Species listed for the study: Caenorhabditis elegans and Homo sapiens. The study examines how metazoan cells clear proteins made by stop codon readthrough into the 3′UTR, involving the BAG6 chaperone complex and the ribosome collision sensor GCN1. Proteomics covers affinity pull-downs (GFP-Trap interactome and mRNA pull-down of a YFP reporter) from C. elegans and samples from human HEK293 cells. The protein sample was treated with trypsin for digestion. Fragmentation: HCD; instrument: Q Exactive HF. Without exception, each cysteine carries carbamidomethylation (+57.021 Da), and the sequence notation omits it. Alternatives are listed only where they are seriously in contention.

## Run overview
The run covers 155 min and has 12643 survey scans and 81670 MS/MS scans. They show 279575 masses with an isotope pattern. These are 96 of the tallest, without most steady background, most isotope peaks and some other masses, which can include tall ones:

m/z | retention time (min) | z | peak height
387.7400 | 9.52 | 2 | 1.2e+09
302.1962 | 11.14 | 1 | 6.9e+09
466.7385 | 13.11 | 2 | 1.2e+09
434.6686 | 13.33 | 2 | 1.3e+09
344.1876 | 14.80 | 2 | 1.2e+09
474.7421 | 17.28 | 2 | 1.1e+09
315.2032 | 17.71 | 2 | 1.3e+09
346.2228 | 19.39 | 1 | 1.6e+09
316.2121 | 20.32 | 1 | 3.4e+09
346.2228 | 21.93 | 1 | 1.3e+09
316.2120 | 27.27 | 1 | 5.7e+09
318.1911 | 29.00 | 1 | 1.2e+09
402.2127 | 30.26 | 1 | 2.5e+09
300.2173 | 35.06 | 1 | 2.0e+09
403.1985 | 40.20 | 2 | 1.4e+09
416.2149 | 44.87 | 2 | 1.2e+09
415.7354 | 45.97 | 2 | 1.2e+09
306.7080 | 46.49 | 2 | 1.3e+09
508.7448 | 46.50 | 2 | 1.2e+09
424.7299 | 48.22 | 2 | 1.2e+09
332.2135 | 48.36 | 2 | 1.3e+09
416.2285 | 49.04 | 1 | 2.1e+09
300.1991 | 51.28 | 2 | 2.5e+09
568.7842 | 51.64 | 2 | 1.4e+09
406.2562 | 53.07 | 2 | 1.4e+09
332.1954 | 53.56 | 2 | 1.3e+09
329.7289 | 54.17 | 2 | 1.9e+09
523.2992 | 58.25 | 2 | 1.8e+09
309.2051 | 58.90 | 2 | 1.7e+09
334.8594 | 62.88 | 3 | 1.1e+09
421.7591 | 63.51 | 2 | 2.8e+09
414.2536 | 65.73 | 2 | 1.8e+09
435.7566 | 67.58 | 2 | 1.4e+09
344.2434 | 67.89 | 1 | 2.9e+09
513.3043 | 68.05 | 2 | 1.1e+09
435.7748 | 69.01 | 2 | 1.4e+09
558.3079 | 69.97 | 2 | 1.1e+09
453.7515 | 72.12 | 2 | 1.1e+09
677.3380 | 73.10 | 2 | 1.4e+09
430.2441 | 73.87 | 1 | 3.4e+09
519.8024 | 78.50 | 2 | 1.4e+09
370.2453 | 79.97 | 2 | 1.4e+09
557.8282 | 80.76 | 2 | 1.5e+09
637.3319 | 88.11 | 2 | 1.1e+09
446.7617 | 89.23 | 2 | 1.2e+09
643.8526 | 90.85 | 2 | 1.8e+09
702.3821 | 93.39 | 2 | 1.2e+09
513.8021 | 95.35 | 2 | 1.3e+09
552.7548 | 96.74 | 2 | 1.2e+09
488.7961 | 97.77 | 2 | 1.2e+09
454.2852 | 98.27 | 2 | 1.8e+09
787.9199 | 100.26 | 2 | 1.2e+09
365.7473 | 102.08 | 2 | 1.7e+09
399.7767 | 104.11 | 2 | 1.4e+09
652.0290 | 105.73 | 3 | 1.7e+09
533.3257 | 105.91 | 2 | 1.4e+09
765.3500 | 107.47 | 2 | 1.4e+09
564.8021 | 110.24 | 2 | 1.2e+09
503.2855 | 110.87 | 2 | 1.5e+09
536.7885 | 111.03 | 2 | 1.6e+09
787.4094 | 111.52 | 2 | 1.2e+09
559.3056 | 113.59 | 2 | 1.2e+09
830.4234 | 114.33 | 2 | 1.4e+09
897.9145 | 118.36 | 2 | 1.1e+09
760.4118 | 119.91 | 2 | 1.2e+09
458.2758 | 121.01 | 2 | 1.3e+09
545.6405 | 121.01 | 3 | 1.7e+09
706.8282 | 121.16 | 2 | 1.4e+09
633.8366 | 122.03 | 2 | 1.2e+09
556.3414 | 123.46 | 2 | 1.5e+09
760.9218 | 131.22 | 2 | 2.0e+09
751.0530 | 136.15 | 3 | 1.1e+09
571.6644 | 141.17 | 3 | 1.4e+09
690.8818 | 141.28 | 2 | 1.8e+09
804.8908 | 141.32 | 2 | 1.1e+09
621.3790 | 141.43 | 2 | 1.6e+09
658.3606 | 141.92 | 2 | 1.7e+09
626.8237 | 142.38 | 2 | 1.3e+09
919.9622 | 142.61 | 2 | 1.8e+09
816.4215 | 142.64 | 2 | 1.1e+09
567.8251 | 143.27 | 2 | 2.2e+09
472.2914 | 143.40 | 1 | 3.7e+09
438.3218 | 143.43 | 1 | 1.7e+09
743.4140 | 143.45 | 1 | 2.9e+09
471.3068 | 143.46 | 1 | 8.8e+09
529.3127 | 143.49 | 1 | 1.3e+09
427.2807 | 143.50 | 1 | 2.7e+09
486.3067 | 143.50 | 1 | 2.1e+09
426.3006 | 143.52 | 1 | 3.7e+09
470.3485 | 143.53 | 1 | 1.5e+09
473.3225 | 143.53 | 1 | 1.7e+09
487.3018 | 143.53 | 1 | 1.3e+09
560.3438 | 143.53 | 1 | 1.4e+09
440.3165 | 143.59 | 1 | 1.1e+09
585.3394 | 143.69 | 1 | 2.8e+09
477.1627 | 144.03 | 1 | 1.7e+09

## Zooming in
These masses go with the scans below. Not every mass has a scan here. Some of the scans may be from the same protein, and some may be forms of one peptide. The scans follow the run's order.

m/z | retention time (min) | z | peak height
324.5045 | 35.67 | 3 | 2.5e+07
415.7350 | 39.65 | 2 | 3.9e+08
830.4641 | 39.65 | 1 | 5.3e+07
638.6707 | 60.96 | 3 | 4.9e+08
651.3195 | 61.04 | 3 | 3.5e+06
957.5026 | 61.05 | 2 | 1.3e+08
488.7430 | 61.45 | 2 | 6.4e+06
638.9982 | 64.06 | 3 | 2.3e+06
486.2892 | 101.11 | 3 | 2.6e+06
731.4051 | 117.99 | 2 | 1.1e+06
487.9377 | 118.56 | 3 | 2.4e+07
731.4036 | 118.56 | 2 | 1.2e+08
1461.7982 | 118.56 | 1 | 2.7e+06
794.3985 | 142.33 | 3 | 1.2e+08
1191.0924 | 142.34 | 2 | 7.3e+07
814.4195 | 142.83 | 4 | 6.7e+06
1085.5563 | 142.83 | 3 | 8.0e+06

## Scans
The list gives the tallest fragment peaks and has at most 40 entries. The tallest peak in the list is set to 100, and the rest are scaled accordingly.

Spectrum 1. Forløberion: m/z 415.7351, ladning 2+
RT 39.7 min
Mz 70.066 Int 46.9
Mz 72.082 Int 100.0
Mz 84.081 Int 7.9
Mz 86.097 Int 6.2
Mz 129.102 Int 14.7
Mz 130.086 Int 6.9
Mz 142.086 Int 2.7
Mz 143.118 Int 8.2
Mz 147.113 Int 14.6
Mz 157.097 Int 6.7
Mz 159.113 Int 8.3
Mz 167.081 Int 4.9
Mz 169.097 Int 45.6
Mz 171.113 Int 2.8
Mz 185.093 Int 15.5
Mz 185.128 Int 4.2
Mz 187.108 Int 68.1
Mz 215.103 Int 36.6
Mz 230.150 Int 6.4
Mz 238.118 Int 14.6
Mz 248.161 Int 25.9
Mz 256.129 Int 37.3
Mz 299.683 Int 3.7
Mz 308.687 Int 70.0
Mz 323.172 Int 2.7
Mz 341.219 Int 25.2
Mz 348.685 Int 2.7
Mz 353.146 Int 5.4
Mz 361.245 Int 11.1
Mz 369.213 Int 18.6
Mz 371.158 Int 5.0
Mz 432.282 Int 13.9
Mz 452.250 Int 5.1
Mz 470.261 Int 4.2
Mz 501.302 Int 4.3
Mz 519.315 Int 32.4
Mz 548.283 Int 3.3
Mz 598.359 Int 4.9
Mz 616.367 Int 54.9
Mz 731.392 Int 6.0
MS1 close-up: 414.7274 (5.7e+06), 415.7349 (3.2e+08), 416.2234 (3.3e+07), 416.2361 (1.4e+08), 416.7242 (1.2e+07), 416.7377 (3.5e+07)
Peak identities:
  147.113 y1
  248.161 y2
  361.245 y3
  432.282 y4
  519.315 y5
  616.367 y6
  308.687 y6 2+
  731.392 y7
  215.103 b2
  129.102 y1-H2O
  130.086 y1-NH3
  230.150 y2-H2O
  501.302 y5-H2O
  598.359 y6-H2O
  299.683 y6-H2O 2+
  187.108 a2
  157.097 internal-PS-CO
  167.081 internal-PS-H2O
  185.093 internal-PS
  185.128 internal-AI
  238.118 internal-PSA-H2O
  256.129 internal-PSA
  369.213 internal-PSAI
  371.158 internal-DPSA
  470.261 internal-PSAIT
  70.066 imm P
  72.082 imm V
  84.081 imm K-NH3
  86.097 imm L/I
Matches:
1. VDPSAITK | 0.99
Protein: ATP synthase subunit alpha, mitochondrial (atp-1, Q9XXK1)

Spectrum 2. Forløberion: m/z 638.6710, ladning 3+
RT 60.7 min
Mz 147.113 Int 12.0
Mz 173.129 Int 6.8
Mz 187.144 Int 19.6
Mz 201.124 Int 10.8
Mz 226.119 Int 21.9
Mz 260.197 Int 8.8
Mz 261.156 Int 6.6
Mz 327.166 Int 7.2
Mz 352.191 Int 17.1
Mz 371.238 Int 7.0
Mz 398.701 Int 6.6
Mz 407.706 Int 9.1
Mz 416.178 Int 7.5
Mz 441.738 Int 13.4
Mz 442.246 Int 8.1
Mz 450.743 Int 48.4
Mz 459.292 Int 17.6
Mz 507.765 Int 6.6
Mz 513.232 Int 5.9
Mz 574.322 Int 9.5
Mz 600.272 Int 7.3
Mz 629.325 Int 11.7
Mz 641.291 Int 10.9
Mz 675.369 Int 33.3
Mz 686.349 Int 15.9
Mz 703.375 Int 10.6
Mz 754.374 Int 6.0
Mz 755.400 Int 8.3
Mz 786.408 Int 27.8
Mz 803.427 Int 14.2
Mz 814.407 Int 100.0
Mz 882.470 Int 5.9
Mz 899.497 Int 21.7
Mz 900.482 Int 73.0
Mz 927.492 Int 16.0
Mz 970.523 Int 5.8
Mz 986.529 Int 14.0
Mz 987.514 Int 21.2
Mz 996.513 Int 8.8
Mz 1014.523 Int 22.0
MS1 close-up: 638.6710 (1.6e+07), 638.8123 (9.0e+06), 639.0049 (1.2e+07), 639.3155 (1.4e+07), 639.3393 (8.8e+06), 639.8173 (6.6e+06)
Peak identities:
  147.113 y1
  260.197 y2
  459.292 y4
  574.322 y5
  675.369 y6
  803.427 y7
  900.482 y8
  450.743 y8 2+
  987.514 y9
  371.238 b3
  629.325 b5
  686.349 b6
  814.407 b7
  407.706 b7 2+
  927.492 b8
  1014.523 b9
  507.765 b9 2+
  786.408 y7-NH3
  882.470 y8-H2O
  441.738 y8-H2O 2+
  398.701 b7-H2O 2+
  996.513 b9-H2O
  187.144 a2
  899.497 a8
  986.529 a9
  173.129 internal-IS-CO
  201.124 internal-IS
  226.119 internal-PQ
  327.166 internal-PQT
  416.178 internal-QTDA
  513.232 internal-PQTDA
  641.291 internal-PQTDAQ
Matches:
1. TIREEGQISPQTDAQLK | 0.99
Protein: ATP synthase subunit alpha, mitochondrial (atp-1, Q9XXK1)

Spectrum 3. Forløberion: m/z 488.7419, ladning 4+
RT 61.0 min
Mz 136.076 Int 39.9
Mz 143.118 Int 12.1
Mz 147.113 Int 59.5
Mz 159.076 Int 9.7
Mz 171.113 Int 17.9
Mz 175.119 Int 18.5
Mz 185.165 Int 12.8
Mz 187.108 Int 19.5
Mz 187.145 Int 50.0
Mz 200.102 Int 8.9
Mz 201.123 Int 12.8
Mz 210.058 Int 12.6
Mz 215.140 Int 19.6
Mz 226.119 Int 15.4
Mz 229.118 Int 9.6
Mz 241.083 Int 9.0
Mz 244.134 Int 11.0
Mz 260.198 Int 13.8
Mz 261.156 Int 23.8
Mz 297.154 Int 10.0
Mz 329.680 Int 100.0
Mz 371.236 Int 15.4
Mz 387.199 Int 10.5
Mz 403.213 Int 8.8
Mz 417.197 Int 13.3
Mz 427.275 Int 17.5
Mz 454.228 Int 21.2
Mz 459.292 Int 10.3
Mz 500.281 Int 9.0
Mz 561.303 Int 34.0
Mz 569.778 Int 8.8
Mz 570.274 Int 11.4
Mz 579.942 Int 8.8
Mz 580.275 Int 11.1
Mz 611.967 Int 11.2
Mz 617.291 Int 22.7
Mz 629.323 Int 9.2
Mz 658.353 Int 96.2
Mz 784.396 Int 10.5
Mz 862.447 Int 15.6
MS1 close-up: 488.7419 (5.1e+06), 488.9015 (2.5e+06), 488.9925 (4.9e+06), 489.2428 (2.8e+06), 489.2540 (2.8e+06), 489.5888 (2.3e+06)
Compared with scan 2, this peptide measures about 37.95 Da heavier. The peaks in common include that scan's b3, b5, y1, y2 and y4.
Peak identities:
  147.113 y1
  260.198 y2
  459.292 y4
  569.778 y10 2+
  579.942 y15 3+
  215.140 b2
  371.236 b3
  500.281 b4
  629.323 b5
  187.145 a2
  580.275 y15 3+ isotope
Matches:
1. TIREEGQISPQTDAQLK with a calcium ion in place of two protons (+37.947 Da) (unlocalised) | 0.90
Protein: ATP synthase subunit alpha, mitochondrial (atp-1, Q9XXK1)

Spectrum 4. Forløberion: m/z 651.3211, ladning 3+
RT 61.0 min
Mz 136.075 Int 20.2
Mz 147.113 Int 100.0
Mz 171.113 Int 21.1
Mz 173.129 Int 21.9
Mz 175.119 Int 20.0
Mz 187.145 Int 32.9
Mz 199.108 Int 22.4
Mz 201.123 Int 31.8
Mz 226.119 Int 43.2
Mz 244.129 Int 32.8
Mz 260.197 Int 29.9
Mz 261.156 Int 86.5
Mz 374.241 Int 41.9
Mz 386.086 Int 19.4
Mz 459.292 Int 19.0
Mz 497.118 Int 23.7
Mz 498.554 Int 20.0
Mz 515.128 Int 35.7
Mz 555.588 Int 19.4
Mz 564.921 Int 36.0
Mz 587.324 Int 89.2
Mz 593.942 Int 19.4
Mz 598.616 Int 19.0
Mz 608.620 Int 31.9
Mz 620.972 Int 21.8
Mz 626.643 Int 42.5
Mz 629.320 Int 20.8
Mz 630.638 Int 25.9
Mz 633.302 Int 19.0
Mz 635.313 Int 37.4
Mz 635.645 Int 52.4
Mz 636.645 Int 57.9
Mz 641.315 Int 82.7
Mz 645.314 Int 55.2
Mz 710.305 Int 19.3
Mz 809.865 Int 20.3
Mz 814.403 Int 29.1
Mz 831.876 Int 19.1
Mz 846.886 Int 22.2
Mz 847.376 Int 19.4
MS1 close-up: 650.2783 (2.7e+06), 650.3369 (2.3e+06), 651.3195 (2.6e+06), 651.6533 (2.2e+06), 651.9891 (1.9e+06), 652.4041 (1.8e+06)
Peak identities:
  147.113 y1
  260.197 y2
  459.292 y4
  629.320 b5
  814.403 b7
  846.886 b15 2+
  187.145 a2
  645.314 p-H2O 3+
Matches:
1. TIREEGQISPQTDAQLK plus a potassium ion in place of a proton (+37.956 Da), site not determined | 0.40
2. something unlisted | 0.60
Protein: ATP synthase subunit alpha, mitochondrial (atp-1, Q9XXK1), if the peptide is right

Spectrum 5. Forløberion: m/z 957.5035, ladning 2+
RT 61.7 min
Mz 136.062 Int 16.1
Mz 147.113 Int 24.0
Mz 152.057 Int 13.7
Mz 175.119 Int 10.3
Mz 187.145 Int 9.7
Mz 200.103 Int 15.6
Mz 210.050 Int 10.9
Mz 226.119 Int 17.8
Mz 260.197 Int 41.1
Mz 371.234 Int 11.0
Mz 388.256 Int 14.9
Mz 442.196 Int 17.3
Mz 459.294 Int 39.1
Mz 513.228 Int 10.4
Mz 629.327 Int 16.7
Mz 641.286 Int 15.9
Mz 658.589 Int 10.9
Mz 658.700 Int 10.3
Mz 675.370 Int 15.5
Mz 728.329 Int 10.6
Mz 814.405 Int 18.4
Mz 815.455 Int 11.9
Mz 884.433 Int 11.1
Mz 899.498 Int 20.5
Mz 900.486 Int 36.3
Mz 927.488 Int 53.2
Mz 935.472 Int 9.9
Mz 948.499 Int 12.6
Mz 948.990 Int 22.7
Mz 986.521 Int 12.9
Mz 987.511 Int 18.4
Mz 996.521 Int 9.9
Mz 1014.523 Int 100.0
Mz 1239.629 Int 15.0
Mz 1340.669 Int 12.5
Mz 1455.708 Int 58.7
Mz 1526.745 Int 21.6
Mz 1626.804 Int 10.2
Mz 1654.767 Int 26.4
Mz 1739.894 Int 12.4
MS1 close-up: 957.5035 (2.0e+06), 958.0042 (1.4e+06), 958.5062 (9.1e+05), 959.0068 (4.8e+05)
Same neutral mass as scan 2, in a different charge state. Recurring here: scan 2's b8, b9, y1, y2, y4, y6, y8 and y9.
Peak identities:
  147.113 y1
  260.197 y2
  388.256 y3
  459.294 y4
  675.370 y6
  900.486 y8
  987.511 y9
  629.327 b5
  814.405 b7
  927.488 b8
  1014.523 b9
  1239.629 b11
  1340.669 b12
  1455.708 b13
  1526.745 b14
  996.521 b9-H2O
  187.145 a2
  899.498 a8
  986.521 a9
  948.499 p-H2O 2+
  948.990 p-NH3 2+
  200.103 internal-AQ
  226.119 internal-PQ
  442.196 internal-PQTD
  513.228 internal-PQTDA
  641.286 internal-PQTDAQ
Matches:
1. TIREEGQISPQTDAQLK | 0.99
Protein: ATP synthase subunit alpha, mitochondrial (atp-1, Q9XXK1)

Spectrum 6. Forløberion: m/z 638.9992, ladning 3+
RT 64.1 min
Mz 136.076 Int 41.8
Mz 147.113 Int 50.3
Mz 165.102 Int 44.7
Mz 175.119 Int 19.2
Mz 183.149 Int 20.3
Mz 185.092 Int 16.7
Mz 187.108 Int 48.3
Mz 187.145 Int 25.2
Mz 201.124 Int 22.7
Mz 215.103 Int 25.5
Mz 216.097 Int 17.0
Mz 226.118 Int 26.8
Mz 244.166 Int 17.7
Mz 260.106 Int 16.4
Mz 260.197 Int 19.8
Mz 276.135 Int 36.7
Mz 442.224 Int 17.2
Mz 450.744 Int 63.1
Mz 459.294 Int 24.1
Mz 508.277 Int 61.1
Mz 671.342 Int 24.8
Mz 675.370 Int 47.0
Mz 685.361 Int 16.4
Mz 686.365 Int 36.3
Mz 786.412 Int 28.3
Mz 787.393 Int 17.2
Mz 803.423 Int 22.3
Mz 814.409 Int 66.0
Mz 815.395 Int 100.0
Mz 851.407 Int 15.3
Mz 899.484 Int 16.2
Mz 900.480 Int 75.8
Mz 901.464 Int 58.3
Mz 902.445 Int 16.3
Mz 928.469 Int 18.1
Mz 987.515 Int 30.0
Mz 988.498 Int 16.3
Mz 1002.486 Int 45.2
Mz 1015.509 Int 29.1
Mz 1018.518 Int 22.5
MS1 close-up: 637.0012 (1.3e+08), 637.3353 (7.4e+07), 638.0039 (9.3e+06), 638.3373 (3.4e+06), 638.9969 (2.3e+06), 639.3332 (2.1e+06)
Against scan 5, the neutral mass is about 0.98 Da heavier. Recurring here: that scan's y1, y2, y4, y6, y8 and y9. Shifted by that mass: that scan's b7 to 815.395, b8 to 928.469, b9 to 1015.509.
Peak identities:
  147.113 y1
  260.197 y2
  459.294 y4
  675.370 y6
  803.423 y7
  900.480 y8
  450.744 y8 2+
  987.515 y9
  815.395 b7
  928.469 b8
  1015.509 b9
  671.342 b12 2+
  187.145 a2
  787.393 a7
  185.092 internal-SP
  201.124 internal-IS
  226.118 internal-PQ
Matches:
1. TIREEGQ(deam)ISPQTDAQLK | 0.85
2. TIR(cit)EEGQISPQTDAQLK | 0.05
Protein: ATP synthase subunit alpha, mitochondrial (atp-1, Q9XXK1)

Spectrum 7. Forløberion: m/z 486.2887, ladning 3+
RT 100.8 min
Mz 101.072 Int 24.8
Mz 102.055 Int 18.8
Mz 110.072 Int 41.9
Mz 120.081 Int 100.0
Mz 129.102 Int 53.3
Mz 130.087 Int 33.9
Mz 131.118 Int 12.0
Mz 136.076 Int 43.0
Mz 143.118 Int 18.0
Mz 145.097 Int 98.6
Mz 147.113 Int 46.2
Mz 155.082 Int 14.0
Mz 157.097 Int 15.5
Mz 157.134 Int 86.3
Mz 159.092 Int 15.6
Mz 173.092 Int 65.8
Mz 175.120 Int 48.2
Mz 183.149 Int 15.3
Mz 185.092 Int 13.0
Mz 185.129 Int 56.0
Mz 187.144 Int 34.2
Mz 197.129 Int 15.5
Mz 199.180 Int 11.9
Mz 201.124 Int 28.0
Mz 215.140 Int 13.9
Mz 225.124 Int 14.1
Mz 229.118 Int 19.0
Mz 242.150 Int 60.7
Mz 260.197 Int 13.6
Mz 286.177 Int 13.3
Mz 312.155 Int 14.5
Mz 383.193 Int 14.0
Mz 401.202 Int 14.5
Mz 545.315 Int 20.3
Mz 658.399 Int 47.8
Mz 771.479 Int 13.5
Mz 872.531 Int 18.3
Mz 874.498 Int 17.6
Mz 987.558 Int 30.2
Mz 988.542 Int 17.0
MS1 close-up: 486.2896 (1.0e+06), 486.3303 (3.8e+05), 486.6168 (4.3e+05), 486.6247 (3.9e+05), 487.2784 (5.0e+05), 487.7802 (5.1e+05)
Peak identities:
  175.120 y1
  545.315 y4
  658.399 y5
  771.479 y6
  872.531 y7
  987.558 y8
  173.092 b2
  286.177 b3
  155.082 b2-H2O
  145.097 a2
  401.202 internal-AIDT
  101.072 imm Q
Matches:
1. TAIAIDTIINQKR | 0.99
Protein: ATP synthase subunit alpha, mitochondrial (atp-1, Q9XXK1)

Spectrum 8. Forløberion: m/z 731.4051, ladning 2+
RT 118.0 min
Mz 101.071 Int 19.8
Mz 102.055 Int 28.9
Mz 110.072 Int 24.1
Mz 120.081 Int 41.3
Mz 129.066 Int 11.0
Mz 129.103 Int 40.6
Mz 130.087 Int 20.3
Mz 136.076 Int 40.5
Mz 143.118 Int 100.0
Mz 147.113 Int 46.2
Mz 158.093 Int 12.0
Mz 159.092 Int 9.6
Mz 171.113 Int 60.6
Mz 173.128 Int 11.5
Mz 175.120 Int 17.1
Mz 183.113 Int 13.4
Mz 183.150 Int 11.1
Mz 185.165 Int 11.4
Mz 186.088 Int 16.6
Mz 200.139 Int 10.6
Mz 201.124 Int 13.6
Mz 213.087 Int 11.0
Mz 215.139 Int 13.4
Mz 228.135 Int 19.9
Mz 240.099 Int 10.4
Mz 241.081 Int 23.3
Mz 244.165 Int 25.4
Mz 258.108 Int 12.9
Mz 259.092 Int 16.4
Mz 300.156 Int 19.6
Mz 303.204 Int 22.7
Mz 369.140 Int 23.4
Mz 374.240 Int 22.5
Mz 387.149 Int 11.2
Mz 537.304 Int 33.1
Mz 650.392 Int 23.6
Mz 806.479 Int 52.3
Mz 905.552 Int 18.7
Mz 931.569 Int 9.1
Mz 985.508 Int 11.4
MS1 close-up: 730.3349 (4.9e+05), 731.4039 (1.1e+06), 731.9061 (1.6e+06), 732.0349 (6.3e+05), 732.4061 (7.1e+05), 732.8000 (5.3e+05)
Peak identities:
  147.113 y1
  303.204 y3
  374.240 y4
  537.304 y5
  650.392 y6
  806.479 y8
  905.552 y9
  171.113 b2
  300.156 b3
  129.103 y1-H2O
  130.087 y1-NH3
  143.118 a2
  129.066 internal-AG
  200.139 internal-QV-CO
  228.135 internal-QV
  240.099 internal-EQ-H2O
  241.081 internal-EE-H2O
  258.108 internal-EQ
  259.092 internal-EE
  369.140 internal-EEQ-H2O
  387.149 internal-EEQ
  101.071 imm Q
  102.055 imm E
  136.076 imm Y
Matches:
1. GIEEQVGVIYAGVK | 0.99
Protein: ATP synthase subunit alpha, mitochondrial (atp-1, Q9XXK1)

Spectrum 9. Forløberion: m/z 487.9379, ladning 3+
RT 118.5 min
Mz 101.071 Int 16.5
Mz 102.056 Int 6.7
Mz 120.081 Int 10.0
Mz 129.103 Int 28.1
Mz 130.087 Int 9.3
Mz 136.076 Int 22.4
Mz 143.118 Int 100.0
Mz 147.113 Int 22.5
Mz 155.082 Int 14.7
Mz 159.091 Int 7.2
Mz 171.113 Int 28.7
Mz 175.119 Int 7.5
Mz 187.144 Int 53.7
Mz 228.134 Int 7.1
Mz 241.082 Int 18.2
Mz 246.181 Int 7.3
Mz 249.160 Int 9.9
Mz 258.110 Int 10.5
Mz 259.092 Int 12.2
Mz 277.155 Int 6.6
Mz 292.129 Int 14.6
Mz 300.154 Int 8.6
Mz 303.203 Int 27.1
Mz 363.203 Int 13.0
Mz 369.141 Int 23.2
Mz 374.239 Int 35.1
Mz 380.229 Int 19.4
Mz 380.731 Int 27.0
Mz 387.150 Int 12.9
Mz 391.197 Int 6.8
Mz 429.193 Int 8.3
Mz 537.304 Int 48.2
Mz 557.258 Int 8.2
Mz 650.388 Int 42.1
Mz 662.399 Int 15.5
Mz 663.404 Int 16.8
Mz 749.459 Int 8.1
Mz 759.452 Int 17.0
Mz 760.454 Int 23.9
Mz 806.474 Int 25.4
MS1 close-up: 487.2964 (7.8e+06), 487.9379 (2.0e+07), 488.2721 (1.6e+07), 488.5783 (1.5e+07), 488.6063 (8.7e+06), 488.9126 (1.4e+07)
The same neutral mass as scan 8, at another charge. Recurring here: scan 8's b2, b3, y1, y3, y4, y5, y6 and y8.
Peak identities:
  147.113 y1
  246.181 y2
  303.203 y3
  374.239 y4
  537.304 y5
  650.388 y6
  749.459 y7
  806.474 y8
  171.113 b2
  300.154 b3
  429.193 b4
  557.258 b5
  129.103 y1-H2O
  130.087 y1-NH3
  143.118 a2
  228.134 internal-QV
  241.082 internal-EE-H2O
  249.160 internal-IY-CO
  258.110 internal-EQ
  259.092 internal-EE
  277.155 internal-IY
  292.129 internal-YAG
  369.141 internal-EEQ-H2O
  387.150 internal-EEQ
  391.197 internal-YAGV
  101.071 imm Q
  102.056 imm E
  136.076 imm Y
Matches:
1. GIEEQVGVIYAGVK | 0.99
Protein: ATP synthase subunit alpha, mitochondrial (atp-1, Q9XXK1)

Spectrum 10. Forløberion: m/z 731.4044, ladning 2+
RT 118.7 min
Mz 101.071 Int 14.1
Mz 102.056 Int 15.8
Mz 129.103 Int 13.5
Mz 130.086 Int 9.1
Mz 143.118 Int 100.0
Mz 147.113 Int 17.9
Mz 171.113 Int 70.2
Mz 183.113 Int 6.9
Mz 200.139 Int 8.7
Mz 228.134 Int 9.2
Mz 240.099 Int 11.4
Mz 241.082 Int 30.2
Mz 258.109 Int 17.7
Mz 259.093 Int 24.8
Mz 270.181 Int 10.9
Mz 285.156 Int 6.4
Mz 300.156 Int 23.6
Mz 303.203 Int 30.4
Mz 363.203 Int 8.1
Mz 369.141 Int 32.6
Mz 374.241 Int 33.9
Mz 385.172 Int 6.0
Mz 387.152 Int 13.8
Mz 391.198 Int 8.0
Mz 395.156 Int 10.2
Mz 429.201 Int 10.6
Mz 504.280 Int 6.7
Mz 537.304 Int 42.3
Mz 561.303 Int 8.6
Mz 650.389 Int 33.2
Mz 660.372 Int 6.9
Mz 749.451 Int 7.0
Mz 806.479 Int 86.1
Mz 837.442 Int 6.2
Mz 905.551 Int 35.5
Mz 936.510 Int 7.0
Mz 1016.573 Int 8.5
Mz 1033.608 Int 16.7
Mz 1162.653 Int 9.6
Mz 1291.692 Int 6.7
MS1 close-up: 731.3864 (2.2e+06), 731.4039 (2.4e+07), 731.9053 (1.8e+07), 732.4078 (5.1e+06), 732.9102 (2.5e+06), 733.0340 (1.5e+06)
Same precursor as scan 8. Recurring here: that scan's b3, y1, y3, y4, y5, y6, y8 and y9.
Peak identities:
  147.113 y1
  303.203 y3
  374.241 y4
  537.304 y5
  650.389 y6
  749.451 y7
  806.479 y8
  905.551 y9
  1033.608 y10
  1162.653 y11
  1291.692 y12
  171.113 b2
  300.156 b3
  429.201 b4
  129.103 y1-H2O
  130.086 y1-NH3
  1016.573 y10-NH3
  143.118 a2
  200.139 internal-QV-CO
  228.134 internal-QV
  240.099 internal-EQ-H2O
  241.082 internal-EE-H2O
  258.109 internal-EQ
  259.093 internal-EE
  270.181 internal-GVI
  285.156 internal-QVG
  369.141 internal-EEQ-H2O
  387.152 internal-EEQ
  391.198 internal-YAGV
  101.071 imm Q
  102.056 imm E
Matches:
1. GIEEQVGVIYAGVK | 0.99
Protein: ATP synthase subunit alpha, mitochondrial (atp-1, Q9XXK1)

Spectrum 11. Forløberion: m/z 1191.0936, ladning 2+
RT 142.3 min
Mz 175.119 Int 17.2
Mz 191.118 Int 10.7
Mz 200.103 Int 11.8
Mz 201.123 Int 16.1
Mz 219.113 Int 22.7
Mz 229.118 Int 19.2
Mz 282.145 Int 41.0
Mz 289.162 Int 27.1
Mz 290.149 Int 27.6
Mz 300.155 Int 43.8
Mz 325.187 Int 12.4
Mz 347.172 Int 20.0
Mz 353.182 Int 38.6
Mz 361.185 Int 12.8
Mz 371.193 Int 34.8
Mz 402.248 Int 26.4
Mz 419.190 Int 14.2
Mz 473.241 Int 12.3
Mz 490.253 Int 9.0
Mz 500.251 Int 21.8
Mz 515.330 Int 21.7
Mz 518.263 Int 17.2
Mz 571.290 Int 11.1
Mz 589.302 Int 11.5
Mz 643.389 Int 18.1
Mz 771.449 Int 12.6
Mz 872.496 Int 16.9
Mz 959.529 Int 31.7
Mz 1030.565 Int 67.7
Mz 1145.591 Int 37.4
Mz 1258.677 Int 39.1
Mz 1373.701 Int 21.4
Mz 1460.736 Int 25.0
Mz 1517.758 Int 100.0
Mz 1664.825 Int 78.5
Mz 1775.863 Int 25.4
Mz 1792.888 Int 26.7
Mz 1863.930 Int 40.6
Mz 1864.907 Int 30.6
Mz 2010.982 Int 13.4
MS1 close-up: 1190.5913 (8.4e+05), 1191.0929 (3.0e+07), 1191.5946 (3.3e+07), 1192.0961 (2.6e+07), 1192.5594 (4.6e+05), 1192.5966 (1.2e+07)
Peak identities:
  175.119 y1
  289.162 y2
  402.248 y3
  515.330 y4
  643.389 y5
  771.449 y6
  872.496 y7
  959.529 y8
  1030.565 y9
  1145.591 y10
  1258.677 y11
  1373.701 y12
  1460.736 y13
  1517.758 y14
  1664.825 y15
  1792.888 y16
  1863.930 y17
  2010.982 y18
  229.118 b2
  300.155 b3
  371.193 b4
  518.263 b5
  589.302 b6
  1775.863 y16-NH3
  282.145 b3-H2O
  353.182 b4-H2O
  500.251 b5-H2O
  571.290 b6-H2O
  201.123 a2
  191.118 internal-AF-CO
  200.103 internal-AQ
  219.113 internal-AF
  290.149 internal-AAF
  347.172 internal-FAQ
  361.185 internal-AAFA
Matches:
1. EVAAFAQFGSDLDASTQQLLNR | 0.99
Protein: ATP synthase subunit alpha, mitochondrial (atp-1, Q9XXK1)

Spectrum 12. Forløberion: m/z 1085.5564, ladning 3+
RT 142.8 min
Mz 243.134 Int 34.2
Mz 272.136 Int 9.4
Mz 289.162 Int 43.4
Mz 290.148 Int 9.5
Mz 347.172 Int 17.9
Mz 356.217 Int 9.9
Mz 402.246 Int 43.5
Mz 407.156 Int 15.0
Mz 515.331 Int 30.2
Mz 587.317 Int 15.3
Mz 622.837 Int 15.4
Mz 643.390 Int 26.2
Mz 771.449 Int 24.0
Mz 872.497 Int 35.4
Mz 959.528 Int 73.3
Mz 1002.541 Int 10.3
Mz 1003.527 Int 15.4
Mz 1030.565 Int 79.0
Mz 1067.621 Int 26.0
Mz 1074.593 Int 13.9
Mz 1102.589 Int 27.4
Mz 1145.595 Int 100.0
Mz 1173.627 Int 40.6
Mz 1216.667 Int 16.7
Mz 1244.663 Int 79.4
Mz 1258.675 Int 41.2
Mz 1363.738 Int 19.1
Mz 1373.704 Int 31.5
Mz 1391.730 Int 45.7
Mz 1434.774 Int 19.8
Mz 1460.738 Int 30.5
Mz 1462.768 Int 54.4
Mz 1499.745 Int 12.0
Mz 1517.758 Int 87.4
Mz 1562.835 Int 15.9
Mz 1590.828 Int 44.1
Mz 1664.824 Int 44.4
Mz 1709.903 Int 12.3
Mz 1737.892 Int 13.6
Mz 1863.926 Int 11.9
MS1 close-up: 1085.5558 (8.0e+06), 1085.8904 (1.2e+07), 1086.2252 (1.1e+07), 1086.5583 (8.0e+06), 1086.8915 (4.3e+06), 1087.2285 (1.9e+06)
Against scan 11, the neutral mass is about 873.47 Da heavier. The peaks in common include that scan's y9, y10, y11, y12, y13, y14, y15 and y17. Shifted by that mass: scan 11's b2 to 1102.589 (b9 here), b3 to 1173.627 (b10 here), b4 to 1244.663 (b11 here), b5 to 1391.730 (b12 here), b6 to 1462.768 (b13 here).
Peak identities:
  289.162 y2
  402.246 y3
  515.331 y4
  643.390 y5
  771.449 y6
  872.497 y7
  959.528 y8
  1030.565 y9
  1145.595 y10
  1258.675 y11
  1373.704 y12
  1460.738 y13
  1517.758 y14
  1664.824 y15
  1863.926 y17
  243.134 b2
  356.217 b3
  1003.527 b8
  1102.589 b9
  1173.627 b10
  587.317 b10 2+
  1244.663 b11
  622.837 b11 2+
  1391.730 b12
  1462.768 b13
  1590.828 b14
  1737.892 b15
  272.136 y2-NH3
  1499.745 y14-H2O
  1074.593 a9
  1216.667 a11
  1363.738 a12
  1434.774 a13
  1562.835 a14
  1709.903 a15
  290.148 internal-AAF
  347.172 internal-FAQ
  407.156 internal-FGSD
Matches:
1. LELAQYREVAAFAQFGSDLDASTQQLLNR | 0.99
Protein: ATP synthase subunit alpha, mitochondrial (atp-1, Q9XXK1)

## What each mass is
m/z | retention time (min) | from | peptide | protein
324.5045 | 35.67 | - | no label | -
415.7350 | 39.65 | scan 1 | VDPSAITK | atp-1
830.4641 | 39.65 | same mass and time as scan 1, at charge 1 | VDPSAITK | atp-1
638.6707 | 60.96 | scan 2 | TIREEGQISPQTDAQLK | atp-1
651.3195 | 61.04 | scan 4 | TIREEGQISPQTDAQLK and a potassium ion in place of a proton (+37.956 Da), position not fixed by the fragments (only a guess) | atp-1, if the peptide is right
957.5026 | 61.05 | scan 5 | TIREEGQISPQTDAQLK | atp-1
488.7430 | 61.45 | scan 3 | TIREEGQISPQTDAQLK with a calcium ion in place of two protons (+37.947 Da) (unlocalised) | atp-1
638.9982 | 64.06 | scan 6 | TIREEGQ(deam)ISPQTDAQLK (site uncertain) | atp-1
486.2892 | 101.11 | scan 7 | TAIAIDTIINQKR | atp-1
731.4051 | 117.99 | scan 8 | GIEEQVGVIYAGVK | atp-1
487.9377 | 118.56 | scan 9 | GIEEQVGVIYAGVK | atp-1
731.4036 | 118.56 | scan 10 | GIEEQVGVIYAGVK | atp-1
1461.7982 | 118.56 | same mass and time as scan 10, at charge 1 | GIEEQVGVIYAGVK | atp-1
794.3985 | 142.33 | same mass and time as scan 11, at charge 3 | EVAAFAQFGSDLDASTQQLLNR | atp-1
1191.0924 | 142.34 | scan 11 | EVAAFAQFGSDLDASTQQLLNR | atp-1
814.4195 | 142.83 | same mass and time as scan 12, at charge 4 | LELAQYREVAAFAQFGSDLDASTQQLLNR | atp-1
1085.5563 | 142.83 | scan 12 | LELAQYREVAAFAQFGSDLDASTQQLLNR | atp-1

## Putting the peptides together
- Scans 1, 2, 3, 5, 6, 7, 8, 9, 10, 11 and 12: 6 peptides of ATP synthase subunit alpha, mitochondrial (atp-1, Q9XXK1). These scans cover residues 204-216, 420-448, 465-478, 484-491 and 510-526 of its 538 residues. Scan 4 may belong here too.